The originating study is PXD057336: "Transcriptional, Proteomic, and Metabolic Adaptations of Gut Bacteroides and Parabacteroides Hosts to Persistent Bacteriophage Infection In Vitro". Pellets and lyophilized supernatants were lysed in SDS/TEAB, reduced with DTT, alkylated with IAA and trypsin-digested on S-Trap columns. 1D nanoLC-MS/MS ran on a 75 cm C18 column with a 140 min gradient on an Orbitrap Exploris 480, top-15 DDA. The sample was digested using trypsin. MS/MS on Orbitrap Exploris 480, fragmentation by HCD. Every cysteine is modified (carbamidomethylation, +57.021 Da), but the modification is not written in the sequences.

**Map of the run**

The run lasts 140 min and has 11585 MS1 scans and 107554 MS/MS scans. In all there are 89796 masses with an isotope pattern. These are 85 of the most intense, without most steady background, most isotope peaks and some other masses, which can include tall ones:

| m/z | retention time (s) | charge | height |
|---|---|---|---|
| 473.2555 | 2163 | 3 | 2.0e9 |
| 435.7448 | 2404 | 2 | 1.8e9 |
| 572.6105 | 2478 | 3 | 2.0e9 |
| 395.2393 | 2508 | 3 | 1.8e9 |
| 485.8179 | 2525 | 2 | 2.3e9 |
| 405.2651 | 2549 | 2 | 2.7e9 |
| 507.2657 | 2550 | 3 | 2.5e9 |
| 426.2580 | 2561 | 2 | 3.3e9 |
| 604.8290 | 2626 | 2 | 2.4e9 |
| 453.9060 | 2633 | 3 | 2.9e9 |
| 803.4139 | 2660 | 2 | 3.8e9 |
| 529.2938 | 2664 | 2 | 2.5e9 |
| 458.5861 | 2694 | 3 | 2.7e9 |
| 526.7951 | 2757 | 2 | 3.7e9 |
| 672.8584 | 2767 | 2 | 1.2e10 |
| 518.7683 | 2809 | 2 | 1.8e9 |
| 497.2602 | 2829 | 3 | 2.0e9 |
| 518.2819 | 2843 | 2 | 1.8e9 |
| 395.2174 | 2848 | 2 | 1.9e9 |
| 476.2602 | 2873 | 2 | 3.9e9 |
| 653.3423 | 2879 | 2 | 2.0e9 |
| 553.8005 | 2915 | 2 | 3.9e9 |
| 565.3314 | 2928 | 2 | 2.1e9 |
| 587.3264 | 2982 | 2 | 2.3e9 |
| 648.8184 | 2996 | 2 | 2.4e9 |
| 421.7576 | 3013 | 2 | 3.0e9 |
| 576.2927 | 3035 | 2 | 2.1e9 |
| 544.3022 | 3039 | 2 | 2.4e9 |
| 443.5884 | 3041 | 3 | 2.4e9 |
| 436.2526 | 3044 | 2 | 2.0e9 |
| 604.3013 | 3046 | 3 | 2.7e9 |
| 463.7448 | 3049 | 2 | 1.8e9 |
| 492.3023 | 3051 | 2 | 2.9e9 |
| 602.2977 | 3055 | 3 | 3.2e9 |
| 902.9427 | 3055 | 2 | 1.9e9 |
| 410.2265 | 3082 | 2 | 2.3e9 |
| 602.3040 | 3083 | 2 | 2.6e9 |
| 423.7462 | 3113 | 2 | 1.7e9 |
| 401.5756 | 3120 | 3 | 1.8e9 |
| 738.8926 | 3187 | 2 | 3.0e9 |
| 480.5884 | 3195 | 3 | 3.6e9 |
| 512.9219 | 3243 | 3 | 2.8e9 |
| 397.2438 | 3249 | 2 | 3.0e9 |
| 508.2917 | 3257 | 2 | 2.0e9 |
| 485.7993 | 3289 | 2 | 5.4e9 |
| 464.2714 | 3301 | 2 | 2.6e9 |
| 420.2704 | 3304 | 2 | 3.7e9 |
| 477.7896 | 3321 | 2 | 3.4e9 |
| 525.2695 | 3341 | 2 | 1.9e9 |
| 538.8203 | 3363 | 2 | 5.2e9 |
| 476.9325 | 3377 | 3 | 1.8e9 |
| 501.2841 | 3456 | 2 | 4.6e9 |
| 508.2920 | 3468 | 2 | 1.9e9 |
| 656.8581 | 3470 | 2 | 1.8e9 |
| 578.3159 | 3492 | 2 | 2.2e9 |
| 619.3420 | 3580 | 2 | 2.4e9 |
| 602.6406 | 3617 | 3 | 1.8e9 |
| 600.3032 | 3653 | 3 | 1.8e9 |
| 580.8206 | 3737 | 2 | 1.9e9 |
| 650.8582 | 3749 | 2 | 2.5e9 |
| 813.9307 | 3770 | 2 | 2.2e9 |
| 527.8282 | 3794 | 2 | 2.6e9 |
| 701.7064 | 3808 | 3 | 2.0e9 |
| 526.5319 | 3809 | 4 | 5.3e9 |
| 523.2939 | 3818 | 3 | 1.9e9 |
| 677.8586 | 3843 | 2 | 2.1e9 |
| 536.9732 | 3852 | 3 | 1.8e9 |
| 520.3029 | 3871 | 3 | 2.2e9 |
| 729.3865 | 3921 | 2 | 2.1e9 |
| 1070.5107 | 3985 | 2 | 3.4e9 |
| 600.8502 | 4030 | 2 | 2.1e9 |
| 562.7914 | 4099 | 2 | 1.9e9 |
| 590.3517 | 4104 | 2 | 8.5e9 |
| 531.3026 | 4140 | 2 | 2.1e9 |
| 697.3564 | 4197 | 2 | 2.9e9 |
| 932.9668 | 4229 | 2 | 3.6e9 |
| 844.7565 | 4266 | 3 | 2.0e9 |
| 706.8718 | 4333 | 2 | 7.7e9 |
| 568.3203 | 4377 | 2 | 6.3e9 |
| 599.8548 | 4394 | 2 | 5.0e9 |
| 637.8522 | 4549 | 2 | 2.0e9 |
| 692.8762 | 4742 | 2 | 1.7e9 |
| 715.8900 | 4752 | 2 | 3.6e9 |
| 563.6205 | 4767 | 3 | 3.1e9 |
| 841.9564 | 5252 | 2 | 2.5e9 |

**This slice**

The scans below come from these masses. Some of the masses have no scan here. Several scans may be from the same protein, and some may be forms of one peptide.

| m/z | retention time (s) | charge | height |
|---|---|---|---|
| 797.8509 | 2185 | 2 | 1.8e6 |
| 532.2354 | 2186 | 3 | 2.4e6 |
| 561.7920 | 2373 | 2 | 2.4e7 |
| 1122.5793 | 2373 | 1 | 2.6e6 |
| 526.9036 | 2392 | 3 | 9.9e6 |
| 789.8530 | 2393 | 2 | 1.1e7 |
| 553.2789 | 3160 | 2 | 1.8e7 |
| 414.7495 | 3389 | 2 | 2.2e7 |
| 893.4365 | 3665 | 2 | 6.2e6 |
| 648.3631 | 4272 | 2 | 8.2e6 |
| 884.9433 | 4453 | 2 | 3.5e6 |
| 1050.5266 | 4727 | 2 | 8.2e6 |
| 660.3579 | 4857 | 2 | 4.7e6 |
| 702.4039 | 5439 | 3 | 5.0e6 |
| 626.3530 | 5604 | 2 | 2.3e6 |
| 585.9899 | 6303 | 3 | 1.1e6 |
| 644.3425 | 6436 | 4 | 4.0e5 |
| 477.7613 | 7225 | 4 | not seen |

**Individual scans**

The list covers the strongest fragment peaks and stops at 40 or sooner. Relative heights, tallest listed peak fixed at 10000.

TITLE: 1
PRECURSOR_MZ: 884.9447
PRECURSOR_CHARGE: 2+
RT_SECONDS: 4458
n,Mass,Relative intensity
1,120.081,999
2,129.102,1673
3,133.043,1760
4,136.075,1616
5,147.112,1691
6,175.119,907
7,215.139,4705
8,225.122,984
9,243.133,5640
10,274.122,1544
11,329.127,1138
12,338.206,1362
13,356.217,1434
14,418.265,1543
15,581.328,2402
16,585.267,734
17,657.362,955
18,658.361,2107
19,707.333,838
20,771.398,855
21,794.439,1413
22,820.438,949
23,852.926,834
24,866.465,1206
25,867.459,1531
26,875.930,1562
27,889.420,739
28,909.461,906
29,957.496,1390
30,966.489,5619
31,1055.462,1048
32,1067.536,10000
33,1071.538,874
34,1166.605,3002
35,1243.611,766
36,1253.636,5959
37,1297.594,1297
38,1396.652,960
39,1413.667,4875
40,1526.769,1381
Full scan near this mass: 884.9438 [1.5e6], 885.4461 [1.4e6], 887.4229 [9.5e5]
Putative IDs:
  EIICSVTGDNVYGTLK: 0.99
Interpreted peaks: 129.102: y1-H2O+ | 133.043: C(cam) immonium | 136.075: Y immonium | 147.112: y1+ | 215.139: a2+ | 225.122: b2-H2O+ | 243.133: b2+ | 274.122: IC internal | 338.206: b3-H2O+ | 356.217: b3+ | 418.265: y4+ | 581.328: y5+ | 585.267: b5-H2O+ | 707.333: y13++ | 794.439: y7+ | 875.930: precursor-H2O++ | 909.461: y8+ | 966.489: y9+ | 1067.536: y10+ | 1166.605: y11+ | 1253.636: y12+ | 1413.667: y13+

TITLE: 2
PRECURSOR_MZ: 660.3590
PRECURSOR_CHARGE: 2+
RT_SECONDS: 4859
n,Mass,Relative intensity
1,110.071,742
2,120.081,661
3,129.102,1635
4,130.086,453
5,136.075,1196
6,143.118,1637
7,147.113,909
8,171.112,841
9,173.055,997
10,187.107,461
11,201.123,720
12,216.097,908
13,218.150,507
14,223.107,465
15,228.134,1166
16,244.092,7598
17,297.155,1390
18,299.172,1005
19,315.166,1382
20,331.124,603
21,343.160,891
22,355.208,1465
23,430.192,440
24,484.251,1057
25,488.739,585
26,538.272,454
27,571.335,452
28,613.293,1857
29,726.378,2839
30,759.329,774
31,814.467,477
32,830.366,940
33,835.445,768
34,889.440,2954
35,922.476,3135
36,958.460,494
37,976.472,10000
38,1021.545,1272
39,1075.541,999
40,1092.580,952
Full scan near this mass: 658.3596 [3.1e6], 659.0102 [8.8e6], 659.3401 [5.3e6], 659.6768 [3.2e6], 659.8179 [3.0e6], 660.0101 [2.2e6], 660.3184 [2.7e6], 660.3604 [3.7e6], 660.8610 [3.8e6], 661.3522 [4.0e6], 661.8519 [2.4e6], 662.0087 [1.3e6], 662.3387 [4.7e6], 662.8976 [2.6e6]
Putative IDs:
  AGVAVSYTPWLR: 0.90
Interpreted peaks: 136.075: Y immonium | 228.134: b3+ | 299.172: b4+ | 571.335: y4+ | 835.445: y6+ | 922.476: y7+ | 1021.545: y8+ | 1092.580: y9+

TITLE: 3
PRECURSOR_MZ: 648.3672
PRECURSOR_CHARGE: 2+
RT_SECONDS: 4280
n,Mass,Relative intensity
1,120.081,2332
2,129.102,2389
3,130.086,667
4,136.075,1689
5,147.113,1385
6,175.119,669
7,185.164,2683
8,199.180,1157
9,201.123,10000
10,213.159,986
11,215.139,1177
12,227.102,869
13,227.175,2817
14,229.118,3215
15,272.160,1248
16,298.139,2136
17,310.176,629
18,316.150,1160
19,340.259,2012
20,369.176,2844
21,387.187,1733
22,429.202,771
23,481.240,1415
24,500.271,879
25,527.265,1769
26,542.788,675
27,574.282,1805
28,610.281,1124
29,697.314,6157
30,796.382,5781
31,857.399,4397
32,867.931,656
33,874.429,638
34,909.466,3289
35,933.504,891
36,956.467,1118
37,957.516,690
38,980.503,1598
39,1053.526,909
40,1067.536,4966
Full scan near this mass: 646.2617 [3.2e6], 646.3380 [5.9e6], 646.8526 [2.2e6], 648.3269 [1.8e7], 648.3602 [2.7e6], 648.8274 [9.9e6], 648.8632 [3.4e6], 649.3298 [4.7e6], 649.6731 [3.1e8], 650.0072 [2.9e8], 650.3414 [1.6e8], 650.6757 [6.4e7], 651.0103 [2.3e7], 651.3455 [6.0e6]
Putative IDs:
  LLLVPADPQDSK: 0.90
Interpreted peaks: 129.102: y1-H2O+ | 130.086: y1-NH3+ | 147.113: y1+ | 199.180: a2+ | 227.175: b2+ | 340.259: b3+ | 429.202: y8++ | 574.282: y5+ | 857.399: y8+ | 956.467: y9+
Likely co-fragmented peptide: DISALVSEGNYK/2 at m/z 648.33, with 229.118: b2+ | 310.176: y2+ | 316.150: b3+ | 387.187: b4+ | 481.240: y4+ | 500.271: b5+ | 610.281: y5+ | 697.314: y6+ | 796.382: y7+ | 909.466: y8+ | 980.503: y9+ | 1067.536: y10+

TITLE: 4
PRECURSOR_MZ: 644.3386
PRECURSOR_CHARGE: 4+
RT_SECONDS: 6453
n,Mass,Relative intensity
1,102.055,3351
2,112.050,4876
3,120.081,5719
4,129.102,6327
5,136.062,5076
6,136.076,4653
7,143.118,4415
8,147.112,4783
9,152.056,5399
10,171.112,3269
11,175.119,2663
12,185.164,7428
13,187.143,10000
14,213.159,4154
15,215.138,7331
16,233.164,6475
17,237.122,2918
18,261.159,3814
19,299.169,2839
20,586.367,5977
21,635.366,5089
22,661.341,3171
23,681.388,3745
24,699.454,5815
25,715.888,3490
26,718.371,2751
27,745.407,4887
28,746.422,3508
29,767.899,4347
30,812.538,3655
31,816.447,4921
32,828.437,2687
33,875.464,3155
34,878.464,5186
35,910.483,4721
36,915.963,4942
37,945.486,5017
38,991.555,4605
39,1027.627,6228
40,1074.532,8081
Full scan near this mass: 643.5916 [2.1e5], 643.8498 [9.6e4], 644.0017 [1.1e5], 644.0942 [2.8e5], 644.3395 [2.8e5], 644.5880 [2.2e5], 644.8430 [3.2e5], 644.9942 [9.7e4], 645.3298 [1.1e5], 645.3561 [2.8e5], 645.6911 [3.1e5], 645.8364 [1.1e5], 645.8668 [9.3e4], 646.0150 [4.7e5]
Putative IDs: no peptide assigned

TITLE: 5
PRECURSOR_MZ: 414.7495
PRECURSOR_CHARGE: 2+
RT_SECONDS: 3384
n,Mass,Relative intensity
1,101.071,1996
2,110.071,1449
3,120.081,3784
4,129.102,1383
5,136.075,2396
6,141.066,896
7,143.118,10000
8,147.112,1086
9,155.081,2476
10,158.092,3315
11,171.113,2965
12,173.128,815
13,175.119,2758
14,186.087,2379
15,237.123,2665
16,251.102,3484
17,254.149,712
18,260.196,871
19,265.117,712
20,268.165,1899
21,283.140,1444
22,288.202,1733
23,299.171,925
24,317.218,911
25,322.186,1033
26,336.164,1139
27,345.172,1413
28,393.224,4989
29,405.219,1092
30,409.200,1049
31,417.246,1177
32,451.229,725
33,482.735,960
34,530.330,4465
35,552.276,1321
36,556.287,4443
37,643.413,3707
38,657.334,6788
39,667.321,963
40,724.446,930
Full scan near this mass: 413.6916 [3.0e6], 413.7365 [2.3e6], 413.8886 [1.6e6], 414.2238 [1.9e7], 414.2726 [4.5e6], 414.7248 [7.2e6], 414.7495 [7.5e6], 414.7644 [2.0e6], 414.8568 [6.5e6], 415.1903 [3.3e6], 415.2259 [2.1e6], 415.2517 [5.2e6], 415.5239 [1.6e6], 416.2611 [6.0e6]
Putative IDs:
  NAILEIR: 0.65
  NAIIELR: 0.20
Interpreted peaks for the leading candidate: 158.092: a2+ | 175.119: y1+ | 186.087: b2+ | 288.202: y2+ | 299.171: b3+ | 417.246: y3+ | 530.330: y4+ | 643.413: y5+

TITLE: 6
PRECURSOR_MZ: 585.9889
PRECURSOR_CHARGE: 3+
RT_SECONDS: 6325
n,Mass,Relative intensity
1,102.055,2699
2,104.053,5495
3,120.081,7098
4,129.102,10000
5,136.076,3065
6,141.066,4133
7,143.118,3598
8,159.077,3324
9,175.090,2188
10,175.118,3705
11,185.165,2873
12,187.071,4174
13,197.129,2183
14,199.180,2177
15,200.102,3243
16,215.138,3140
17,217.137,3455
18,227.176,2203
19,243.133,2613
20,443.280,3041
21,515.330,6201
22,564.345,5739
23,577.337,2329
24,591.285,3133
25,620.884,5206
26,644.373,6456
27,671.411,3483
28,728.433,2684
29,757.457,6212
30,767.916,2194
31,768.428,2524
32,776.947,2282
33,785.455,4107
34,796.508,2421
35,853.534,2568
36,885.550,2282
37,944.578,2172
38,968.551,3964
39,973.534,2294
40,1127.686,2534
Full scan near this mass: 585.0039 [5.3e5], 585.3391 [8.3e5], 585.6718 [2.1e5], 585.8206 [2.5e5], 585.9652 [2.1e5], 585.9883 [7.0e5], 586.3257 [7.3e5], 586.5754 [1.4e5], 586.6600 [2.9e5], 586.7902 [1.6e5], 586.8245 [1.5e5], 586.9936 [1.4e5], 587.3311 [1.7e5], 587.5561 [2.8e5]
Putative IDs:
  ADNNTILEKLEGLVAR: 0.99
Interpreted peaks: 102.055: E immonium | 159.077: a2+ | 175.118: y1+ | 187.071: b2+ | 197.129: TI-H2O internal | 199.180: IL-CO internal | 215.138: TI internal | 227.176: IL internal | 243.133: LE internal | 443.280: y8++ | 515.330: y5+ | 564.345: y10++ | 620.884: y11++ | 644.373: y6+ | 671.411: y12++ | 728.433: y13++ | 757.457: y7+ | 776.947: y14-NH3++ | 785.455: y14++ | 885.550: y8+ | 1127.686: y10+

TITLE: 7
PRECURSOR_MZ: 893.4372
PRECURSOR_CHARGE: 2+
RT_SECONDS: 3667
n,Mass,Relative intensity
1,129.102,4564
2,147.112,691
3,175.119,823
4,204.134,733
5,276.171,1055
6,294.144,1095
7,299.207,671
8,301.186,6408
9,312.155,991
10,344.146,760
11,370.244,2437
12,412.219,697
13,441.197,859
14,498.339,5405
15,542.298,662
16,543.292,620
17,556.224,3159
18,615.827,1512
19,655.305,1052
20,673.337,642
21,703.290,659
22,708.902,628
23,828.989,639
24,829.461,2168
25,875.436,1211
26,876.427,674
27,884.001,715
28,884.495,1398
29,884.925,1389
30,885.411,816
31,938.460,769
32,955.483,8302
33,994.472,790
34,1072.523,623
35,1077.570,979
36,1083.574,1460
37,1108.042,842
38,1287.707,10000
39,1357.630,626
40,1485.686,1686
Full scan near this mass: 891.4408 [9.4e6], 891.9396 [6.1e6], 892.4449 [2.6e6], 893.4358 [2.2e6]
Putative IDs: no reliable match

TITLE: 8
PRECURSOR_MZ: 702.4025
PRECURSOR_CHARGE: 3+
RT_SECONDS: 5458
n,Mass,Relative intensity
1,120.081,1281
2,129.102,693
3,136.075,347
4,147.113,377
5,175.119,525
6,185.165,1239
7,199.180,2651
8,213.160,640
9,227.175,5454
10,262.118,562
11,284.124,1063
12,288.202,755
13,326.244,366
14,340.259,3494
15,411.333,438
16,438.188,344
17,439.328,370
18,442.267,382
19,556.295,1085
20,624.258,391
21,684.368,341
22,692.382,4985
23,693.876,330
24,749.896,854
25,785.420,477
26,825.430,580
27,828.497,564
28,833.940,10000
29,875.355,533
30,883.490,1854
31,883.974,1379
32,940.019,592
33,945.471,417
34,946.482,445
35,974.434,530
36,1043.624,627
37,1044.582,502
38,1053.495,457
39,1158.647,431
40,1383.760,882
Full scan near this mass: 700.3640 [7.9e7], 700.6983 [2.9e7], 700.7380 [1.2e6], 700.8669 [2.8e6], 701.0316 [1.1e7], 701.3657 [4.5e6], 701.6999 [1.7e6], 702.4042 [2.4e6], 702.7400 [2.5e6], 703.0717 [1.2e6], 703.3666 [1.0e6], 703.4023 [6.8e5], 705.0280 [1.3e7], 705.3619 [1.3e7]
Relative to scan 3, the neutral mass is about 809.47 Da heavier. The peaks in common include scan 3's b2+ and b3+. Moved by the same mass, divided by the ion's charge: that scan's y5+ to 1383.760 (y12+ here), y8++ to 833.940 (y15++ here).
Putative IDs:
  LLLVPADPQDSKNAILEIR: 0.99
Interpreted peaks: 175.119: y1+ | 185.165: LV-CO internal | 199.180: a2+ | 213.160: LV internal | 227.175: b2+ | 284.124: PAD internal | 288.202: y2+ | 326.244: LLV internal | 340.259: b3+ | 411.333: a4+ | 439.328: b4+ | 624.258: PADPQD internal | 692.382: y12++ | 749.896: y13++ | 785.420: y14++ | 825.430: y15-NH3++ | 828.497: y7+ | 833.940: y15++ | 940.019: y17++ | 1043.624: y9+ | 1044.582: b10-H2O+ | 1158.647: y10+ | 1383.760: y12+

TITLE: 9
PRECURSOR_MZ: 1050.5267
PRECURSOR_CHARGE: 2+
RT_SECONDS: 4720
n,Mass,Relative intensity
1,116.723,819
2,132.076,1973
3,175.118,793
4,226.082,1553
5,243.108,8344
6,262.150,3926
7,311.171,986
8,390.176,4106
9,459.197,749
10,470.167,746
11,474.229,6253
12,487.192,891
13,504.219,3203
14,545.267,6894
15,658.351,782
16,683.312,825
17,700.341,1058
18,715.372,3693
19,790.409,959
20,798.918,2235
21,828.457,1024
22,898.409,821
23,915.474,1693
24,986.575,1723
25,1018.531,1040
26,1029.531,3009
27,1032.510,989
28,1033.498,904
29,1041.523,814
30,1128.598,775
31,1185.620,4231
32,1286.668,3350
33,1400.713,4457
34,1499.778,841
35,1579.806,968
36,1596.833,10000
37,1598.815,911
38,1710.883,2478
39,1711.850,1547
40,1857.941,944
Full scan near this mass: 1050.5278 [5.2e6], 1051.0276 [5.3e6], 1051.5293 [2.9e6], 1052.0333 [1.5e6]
Putative IDs:
  NQFNPVNTGVNSLGIAPDSR: 0.99
Interpreted peaks: 175.118: y1+ | 226.082: b2-NH3+ | 243.108: b2+ | 262.150: y2+ | 311.171: NPV internal | 390.176: b3+ | 474.229: y4+ | 487.192: b4-NH3+ | 504.219: b4+ | 545.267: y5+ | 658.351: y6+ | 683.312: b6-NH3+ | 700.341: b6+ | 715.372: y7+ | 790.409: y16-NH3++ | 798.918: y16++ | 828.457: y8+ | 898.409: b8-NH3+ | 1029.531: y10+ | 1041.523: precursor-H2O++ | 1128.598: y11+ | 1185.620: y12+ | 1286.668: y13+ | 1400.713: y14+ | 1499.778: y15+ | 1579.806: y16-NH3+ | 1596.833: y16+ | 1710.883: y17+ | 1857.941: y18+

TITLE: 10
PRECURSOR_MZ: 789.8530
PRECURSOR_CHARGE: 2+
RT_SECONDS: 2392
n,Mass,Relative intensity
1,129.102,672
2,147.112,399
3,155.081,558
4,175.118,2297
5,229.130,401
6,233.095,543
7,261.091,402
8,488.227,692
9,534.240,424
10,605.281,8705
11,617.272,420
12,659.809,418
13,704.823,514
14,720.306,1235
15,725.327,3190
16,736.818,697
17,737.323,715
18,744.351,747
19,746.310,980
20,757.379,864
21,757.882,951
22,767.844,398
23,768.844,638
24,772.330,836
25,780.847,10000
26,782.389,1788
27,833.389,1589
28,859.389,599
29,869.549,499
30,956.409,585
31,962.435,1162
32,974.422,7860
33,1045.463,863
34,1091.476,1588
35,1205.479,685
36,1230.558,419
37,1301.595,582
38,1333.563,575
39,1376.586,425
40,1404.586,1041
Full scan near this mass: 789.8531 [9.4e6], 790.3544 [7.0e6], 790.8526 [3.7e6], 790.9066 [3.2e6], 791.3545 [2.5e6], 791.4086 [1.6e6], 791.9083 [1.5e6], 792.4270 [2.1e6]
Putative IDs:
  EMAREELDACQAR: 0.99
Interpreted peaks: 175.118: y1+ | 229.130: y2-NH3+ | 233.095: a2+ | 261.091: b2+ | 488.227: b4+ | 534.240: y4+ | 605.281: y5+ | 617.272: b5+ | 659.809: y11++ | 720.306: y6+ | 725.327: y12++ | 746.310: b6+ | 780.847: precursor-H2O++ | 833.389: y7+ | 859.389: b7+ | 956.409: b8-H2O+ | 962.435: y8+ | 974.422: b8+ | 1045.463: b9+ | 1091.476: y9+ | 1205.479: b10+ | 1230.558: y10-NH3+ | 1301.595: y11-NH3+ | 1333.563: b11+ | 1376.586: a12+ | 1404.586: b12+

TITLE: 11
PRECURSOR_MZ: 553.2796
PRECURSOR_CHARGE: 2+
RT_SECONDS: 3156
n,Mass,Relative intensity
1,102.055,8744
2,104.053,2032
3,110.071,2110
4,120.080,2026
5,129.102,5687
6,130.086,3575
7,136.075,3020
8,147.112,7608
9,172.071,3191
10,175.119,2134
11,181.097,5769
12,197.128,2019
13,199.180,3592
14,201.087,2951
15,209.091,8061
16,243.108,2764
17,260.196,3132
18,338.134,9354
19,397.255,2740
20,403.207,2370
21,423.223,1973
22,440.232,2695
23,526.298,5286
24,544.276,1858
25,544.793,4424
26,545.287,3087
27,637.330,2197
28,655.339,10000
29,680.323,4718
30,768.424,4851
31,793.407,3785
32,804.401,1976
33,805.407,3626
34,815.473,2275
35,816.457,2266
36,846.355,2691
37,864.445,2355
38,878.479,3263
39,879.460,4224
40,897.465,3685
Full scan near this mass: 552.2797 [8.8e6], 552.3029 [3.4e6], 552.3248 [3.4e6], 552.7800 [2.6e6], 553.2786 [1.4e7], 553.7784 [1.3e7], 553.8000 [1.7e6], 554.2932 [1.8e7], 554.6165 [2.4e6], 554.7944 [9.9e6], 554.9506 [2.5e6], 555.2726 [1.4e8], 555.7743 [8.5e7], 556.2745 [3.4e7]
Putative IDs:
  [Gln->pyro-Glu]-QPELEEHIK: 0.99
Interpreted peaks: 102.055: E immonium | 110.071: H immonium | 129.102: y1-H2O+ | 130.086: y1-NH3+ | 147.112: y1+ | 181.097: a2+ | 209.091: b2+ | 260.196: y2+ | 338.134: b3+ | 397.255: y3+ | 440.232: y7-H2O++ | 526.298: y4+ | 544.276: precursor-H2O++ | 637.330: y5-H2O+ | 655.339: y5+ | 768.424: y6+ | 846.355: b7+ | 879.460: y7-H2O+ | 897.465: y7+
Likely co-fragmented peptide: GNAAIAEEFGK/2 at m/z 553.78, with 172.071: b2+ | 243.108: b3+ | 680.323: y6+ | 793.407: y7+ | 864.445: y8+

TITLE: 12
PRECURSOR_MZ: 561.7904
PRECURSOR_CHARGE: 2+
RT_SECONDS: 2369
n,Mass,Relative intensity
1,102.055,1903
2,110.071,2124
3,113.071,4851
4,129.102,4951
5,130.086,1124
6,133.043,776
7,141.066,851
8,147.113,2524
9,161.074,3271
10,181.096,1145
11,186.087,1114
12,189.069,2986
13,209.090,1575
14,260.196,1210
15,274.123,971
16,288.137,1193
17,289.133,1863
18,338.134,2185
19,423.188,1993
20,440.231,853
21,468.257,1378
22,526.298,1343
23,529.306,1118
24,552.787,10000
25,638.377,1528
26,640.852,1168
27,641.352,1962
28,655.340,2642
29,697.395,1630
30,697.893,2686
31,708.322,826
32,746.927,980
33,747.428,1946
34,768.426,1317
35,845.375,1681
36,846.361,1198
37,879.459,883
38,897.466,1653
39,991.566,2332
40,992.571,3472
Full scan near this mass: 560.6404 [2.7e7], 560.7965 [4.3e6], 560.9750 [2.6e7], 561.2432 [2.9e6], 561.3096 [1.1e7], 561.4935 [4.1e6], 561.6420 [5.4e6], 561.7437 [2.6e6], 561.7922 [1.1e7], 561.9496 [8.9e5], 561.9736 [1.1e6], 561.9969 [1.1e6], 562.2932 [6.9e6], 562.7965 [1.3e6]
Relative to scan 11, this peptide measures about 17.02 Da heavier. Recurring here: scan 11's y1+, y2+, y4+, y5+, y6+ and y7+.
Putative IDs:
  QPELEEHIK: 0.99
Interpreted peaks: 102.055: E immonium | 110.071: H immonium | 129.102: y1-H2O+ | 130.086: y1-NH3+ | 147.113: y1+ | 209.090: b2-NH3+ | 260.196: y2+ | 338.134: b3-NH3+ | 423.188: b7-H2O++ | 440.231: y7-H2O++ | 526.298: y4+ | 552.787: precursor-H2O++ | 655.340: y5+ | 708.322: b6-H2O+ | 768.426: y6+ | 845.375: b7-H2O+ | 846.361: b7-NH3+ | 879.459: y7-H2O+ | 897.466: y7+

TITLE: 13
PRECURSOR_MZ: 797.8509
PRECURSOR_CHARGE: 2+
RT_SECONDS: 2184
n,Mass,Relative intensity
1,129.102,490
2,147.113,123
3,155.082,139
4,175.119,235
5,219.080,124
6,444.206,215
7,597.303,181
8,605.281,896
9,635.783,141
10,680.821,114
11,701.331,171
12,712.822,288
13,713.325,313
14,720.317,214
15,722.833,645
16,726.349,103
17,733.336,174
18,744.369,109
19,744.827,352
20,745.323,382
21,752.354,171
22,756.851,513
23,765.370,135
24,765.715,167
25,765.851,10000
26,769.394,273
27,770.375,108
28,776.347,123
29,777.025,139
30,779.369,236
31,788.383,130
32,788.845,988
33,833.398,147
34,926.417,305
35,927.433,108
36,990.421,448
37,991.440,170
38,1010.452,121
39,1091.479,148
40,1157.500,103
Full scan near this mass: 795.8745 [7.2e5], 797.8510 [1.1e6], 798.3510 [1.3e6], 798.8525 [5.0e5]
Compared with scan 10, the neutral mass is about 16.00 Da heavier. Shared peaks include scan 10's y1+, y5+, y6+, y7+ and y9+. Shifted by that mass, divided by the ion's charge: that scan's b8+ to 990.421, y12++ to 733.336.
Putative IDs:
  EM[Oxidation]AREELDACQAR: 0.99
Interpreted peaks: 175.119: y1+ | 605.281: y5+ | 701.331: y12-CH4SO++ | 720.317: y6+ | 733.336: y12++ | 765.851: precursor-CH4SO++ | 788.845: precursor-H2O++ | 833.398: y7+ | 926.417: b8-CH4SO+ | 990.421: b8+ | 1091.479: y9+

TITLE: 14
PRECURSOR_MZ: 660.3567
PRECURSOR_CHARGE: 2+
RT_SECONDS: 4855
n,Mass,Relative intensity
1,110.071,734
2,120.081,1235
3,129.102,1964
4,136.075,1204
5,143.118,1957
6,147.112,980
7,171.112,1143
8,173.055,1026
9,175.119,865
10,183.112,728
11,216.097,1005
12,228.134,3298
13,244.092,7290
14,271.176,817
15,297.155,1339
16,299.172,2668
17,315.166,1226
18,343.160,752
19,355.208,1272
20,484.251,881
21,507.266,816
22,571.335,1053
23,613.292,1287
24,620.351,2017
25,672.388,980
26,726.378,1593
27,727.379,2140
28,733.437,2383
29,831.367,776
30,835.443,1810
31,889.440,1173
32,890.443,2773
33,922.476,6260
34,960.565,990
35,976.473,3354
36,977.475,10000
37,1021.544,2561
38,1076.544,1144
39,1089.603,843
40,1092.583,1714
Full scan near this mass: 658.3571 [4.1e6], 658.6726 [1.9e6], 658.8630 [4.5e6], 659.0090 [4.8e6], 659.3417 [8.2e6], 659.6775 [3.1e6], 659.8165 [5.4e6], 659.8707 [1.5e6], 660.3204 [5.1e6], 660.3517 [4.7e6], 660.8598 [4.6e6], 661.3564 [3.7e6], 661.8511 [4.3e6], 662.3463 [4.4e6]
Same precursor as scan 2 and at about the same time. The peaks in common include scan 2's b3+, b4+, y4+, y6+, y7+, y8+ and y9+.
Putative IDs:
  AGVAVSYTPWLR: 0.99
Interpreted peaks: 136.075: Y immonium | 175.119: y1+ | 228.134: b3+ | 271.176: y2-NH3+ | 299.172: b4+ | 571.335: y4+ | 672.388: y5+ | 835.443: y6+ | 922.476: y7+ | 1021.544: y8+ | 1092.583: y9+
Likely co-fragmented peptide: MTENLIIFNAR/2 at m/z 661.35, with 507.266: y4+ | 620.351: y5+ | 733.437: y6+ | 960.565: y8+ | 1076.544: b9+ | 1089.603: y9+

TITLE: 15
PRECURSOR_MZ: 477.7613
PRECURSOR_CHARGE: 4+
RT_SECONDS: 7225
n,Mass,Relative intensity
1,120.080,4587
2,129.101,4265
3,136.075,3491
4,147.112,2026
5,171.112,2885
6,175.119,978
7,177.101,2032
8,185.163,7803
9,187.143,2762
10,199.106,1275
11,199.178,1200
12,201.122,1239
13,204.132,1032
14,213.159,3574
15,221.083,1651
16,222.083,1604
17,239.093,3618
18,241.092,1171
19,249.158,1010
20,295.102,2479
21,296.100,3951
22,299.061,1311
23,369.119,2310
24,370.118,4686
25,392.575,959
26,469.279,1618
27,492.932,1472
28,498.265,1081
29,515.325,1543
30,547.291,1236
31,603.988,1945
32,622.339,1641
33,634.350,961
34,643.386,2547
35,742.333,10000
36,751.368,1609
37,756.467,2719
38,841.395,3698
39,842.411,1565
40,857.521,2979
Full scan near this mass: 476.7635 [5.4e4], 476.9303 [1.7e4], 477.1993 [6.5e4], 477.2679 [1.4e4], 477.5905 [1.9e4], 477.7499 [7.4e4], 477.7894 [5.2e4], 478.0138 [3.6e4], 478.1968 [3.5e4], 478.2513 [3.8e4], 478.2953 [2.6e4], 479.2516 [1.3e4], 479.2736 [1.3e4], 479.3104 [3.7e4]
Putative IDs: unidentified

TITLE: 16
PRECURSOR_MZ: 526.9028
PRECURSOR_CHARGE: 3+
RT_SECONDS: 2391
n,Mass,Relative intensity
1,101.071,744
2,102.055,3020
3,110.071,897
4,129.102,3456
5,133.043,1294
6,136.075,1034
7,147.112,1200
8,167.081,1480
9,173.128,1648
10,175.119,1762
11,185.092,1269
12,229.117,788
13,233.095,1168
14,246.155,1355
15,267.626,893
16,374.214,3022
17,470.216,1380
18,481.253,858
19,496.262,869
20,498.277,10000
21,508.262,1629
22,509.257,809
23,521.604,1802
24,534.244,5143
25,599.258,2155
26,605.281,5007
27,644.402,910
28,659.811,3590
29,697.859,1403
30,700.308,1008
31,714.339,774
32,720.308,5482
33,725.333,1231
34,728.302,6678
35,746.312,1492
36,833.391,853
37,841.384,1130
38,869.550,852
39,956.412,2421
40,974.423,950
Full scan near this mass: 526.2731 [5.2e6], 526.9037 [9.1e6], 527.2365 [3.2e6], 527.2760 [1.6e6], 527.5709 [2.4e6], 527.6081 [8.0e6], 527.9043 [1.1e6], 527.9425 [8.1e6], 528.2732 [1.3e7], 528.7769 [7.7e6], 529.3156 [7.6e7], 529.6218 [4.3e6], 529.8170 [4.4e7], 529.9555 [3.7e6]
The same neutral mass as scan 10, at another charge and at about the same time. Shared peaks include scan 10's b8+, y1+, y4+, y5+, y6+, y7+, y11++ and y12++.
Putative IDs:
  EMAREELDACQAR: 0.99
Interpreted peaks: 101.071: Q immonium | 102.055: a1+ | 133.043: C(cam) immonium | 175.119: y1+ | 229.117: LD internal | 233.095: a2+ | 246.155: y2+ | 267.626: y4++ | 374.214: y3+ | 470.216: b4-H2O+ | 534.244: y4+ | 599.258: b5-H2O+ | 605.281: y5+ | 659.811: y11++ | 720.308: y6+ | 725.333: y12++ | 728.302: b6-H2O+ | 746.312: b6+ | 833.391: y7+ | 841.384: b7-H2O+ | 956.412: b8-H2O+ | 974.423: b8+

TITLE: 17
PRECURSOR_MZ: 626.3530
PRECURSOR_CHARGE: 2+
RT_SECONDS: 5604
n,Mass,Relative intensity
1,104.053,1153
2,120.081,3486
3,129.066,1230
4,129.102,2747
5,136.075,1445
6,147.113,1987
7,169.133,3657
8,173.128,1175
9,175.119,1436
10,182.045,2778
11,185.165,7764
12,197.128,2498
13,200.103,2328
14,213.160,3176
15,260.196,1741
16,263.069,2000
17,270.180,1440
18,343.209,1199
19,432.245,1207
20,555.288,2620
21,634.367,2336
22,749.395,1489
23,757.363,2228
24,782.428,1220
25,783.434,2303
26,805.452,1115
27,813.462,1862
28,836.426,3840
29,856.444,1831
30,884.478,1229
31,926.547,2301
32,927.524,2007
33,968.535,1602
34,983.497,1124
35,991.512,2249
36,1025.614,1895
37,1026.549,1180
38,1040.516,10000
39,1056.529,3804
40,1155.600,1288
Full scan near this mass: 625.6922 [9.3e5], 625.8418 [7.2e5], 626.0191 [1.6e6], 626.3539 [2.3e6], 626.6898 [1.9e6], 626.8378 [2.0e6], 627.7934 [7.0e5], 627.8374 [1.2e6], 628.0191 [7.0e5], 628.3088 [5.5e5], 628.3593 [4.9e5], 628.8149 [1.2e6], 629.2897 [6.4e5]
Putative IDs: unassigned
Some peaks fit a peptide that may have been co-isolated: VLGFSDFQIAR/2 at m/z 626.84, with 175.119: y1+ | 213.160: b2+ | 270.180: b3+ | 634.367: y5+ | 749.395: y6+ | 836.426: y7+ | 983.497: y8+ | 1040.516: y9+

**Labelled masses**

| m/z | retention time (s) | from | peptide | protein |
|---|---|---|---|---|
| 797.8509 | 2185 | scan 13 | EM[Oxidation]AREELDACQAR | prfA |
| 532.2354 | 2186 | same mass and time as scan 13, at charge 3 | EM[Oxidation]AREELDACQAR | prfA |
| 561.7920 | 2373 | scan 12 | QPELEEHIK | prfA |
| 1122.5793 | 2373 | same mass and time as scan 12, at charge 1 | QPELEEHIK | prfA |
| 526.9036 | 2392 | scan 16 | EMAREELDACQAR | prfA |
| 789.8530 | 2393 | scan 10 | EMAREELDACQAR | prfA |
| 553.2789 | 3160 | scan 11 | [Gln->pyro-Glu]-QPELEEHIK | prfA |
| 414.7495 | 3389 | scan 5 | NAILEIR (I or L uncertain) | prfA (or a close relative) |
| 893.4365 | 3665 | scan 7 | not assigned | - |
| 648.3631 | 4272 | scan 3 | LLLVPADPQDSK | prfA |
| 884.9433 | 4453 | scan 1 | EIICSVTGDNVYGTLK | prfA |
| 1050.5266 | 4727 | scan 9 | NQFNPVNTGVNSLGIAPDSR | Type IX secretion system protein PorV domain-containing protein (A0A412XYN7) |
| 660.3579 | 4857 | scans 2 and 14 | AGVAVSYTPWLR | Type IX secretion system protein PorV domain-containing protein (A0A412XYN7) |
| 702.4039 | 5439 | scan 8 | LLLVPADPQDSKNAILEIR | prfA |
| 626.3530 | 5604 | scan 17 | not assigned | - |
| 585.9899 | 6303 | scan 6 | ADNNTILEKLEGLVAR | prfA |
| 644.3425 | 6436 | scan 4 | not assigned | - |
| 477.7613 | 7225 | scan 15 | not assigned | - |

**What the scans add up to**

- Scans 1, 3, 5, 6, 8, 10, 11, 12, 13 and 16: 7 peptides of Peptide chain release factor 1 (prfA, A0A412XTP8, Bacteroides intestinalis). These scans cover residues 2-17, 81-121 and 166-181 of its 370 residues. 1 of the peptides could also come from a close relative.
- Scans 2, 9 and 14: 2 peptides of Type IX secretion system protein PorV domain-containing protein (DWW10_18460, A0A412XYN7, Bacteroides intestinalis). These scans cover residues 23-42 and 74-85 of its 391 residues.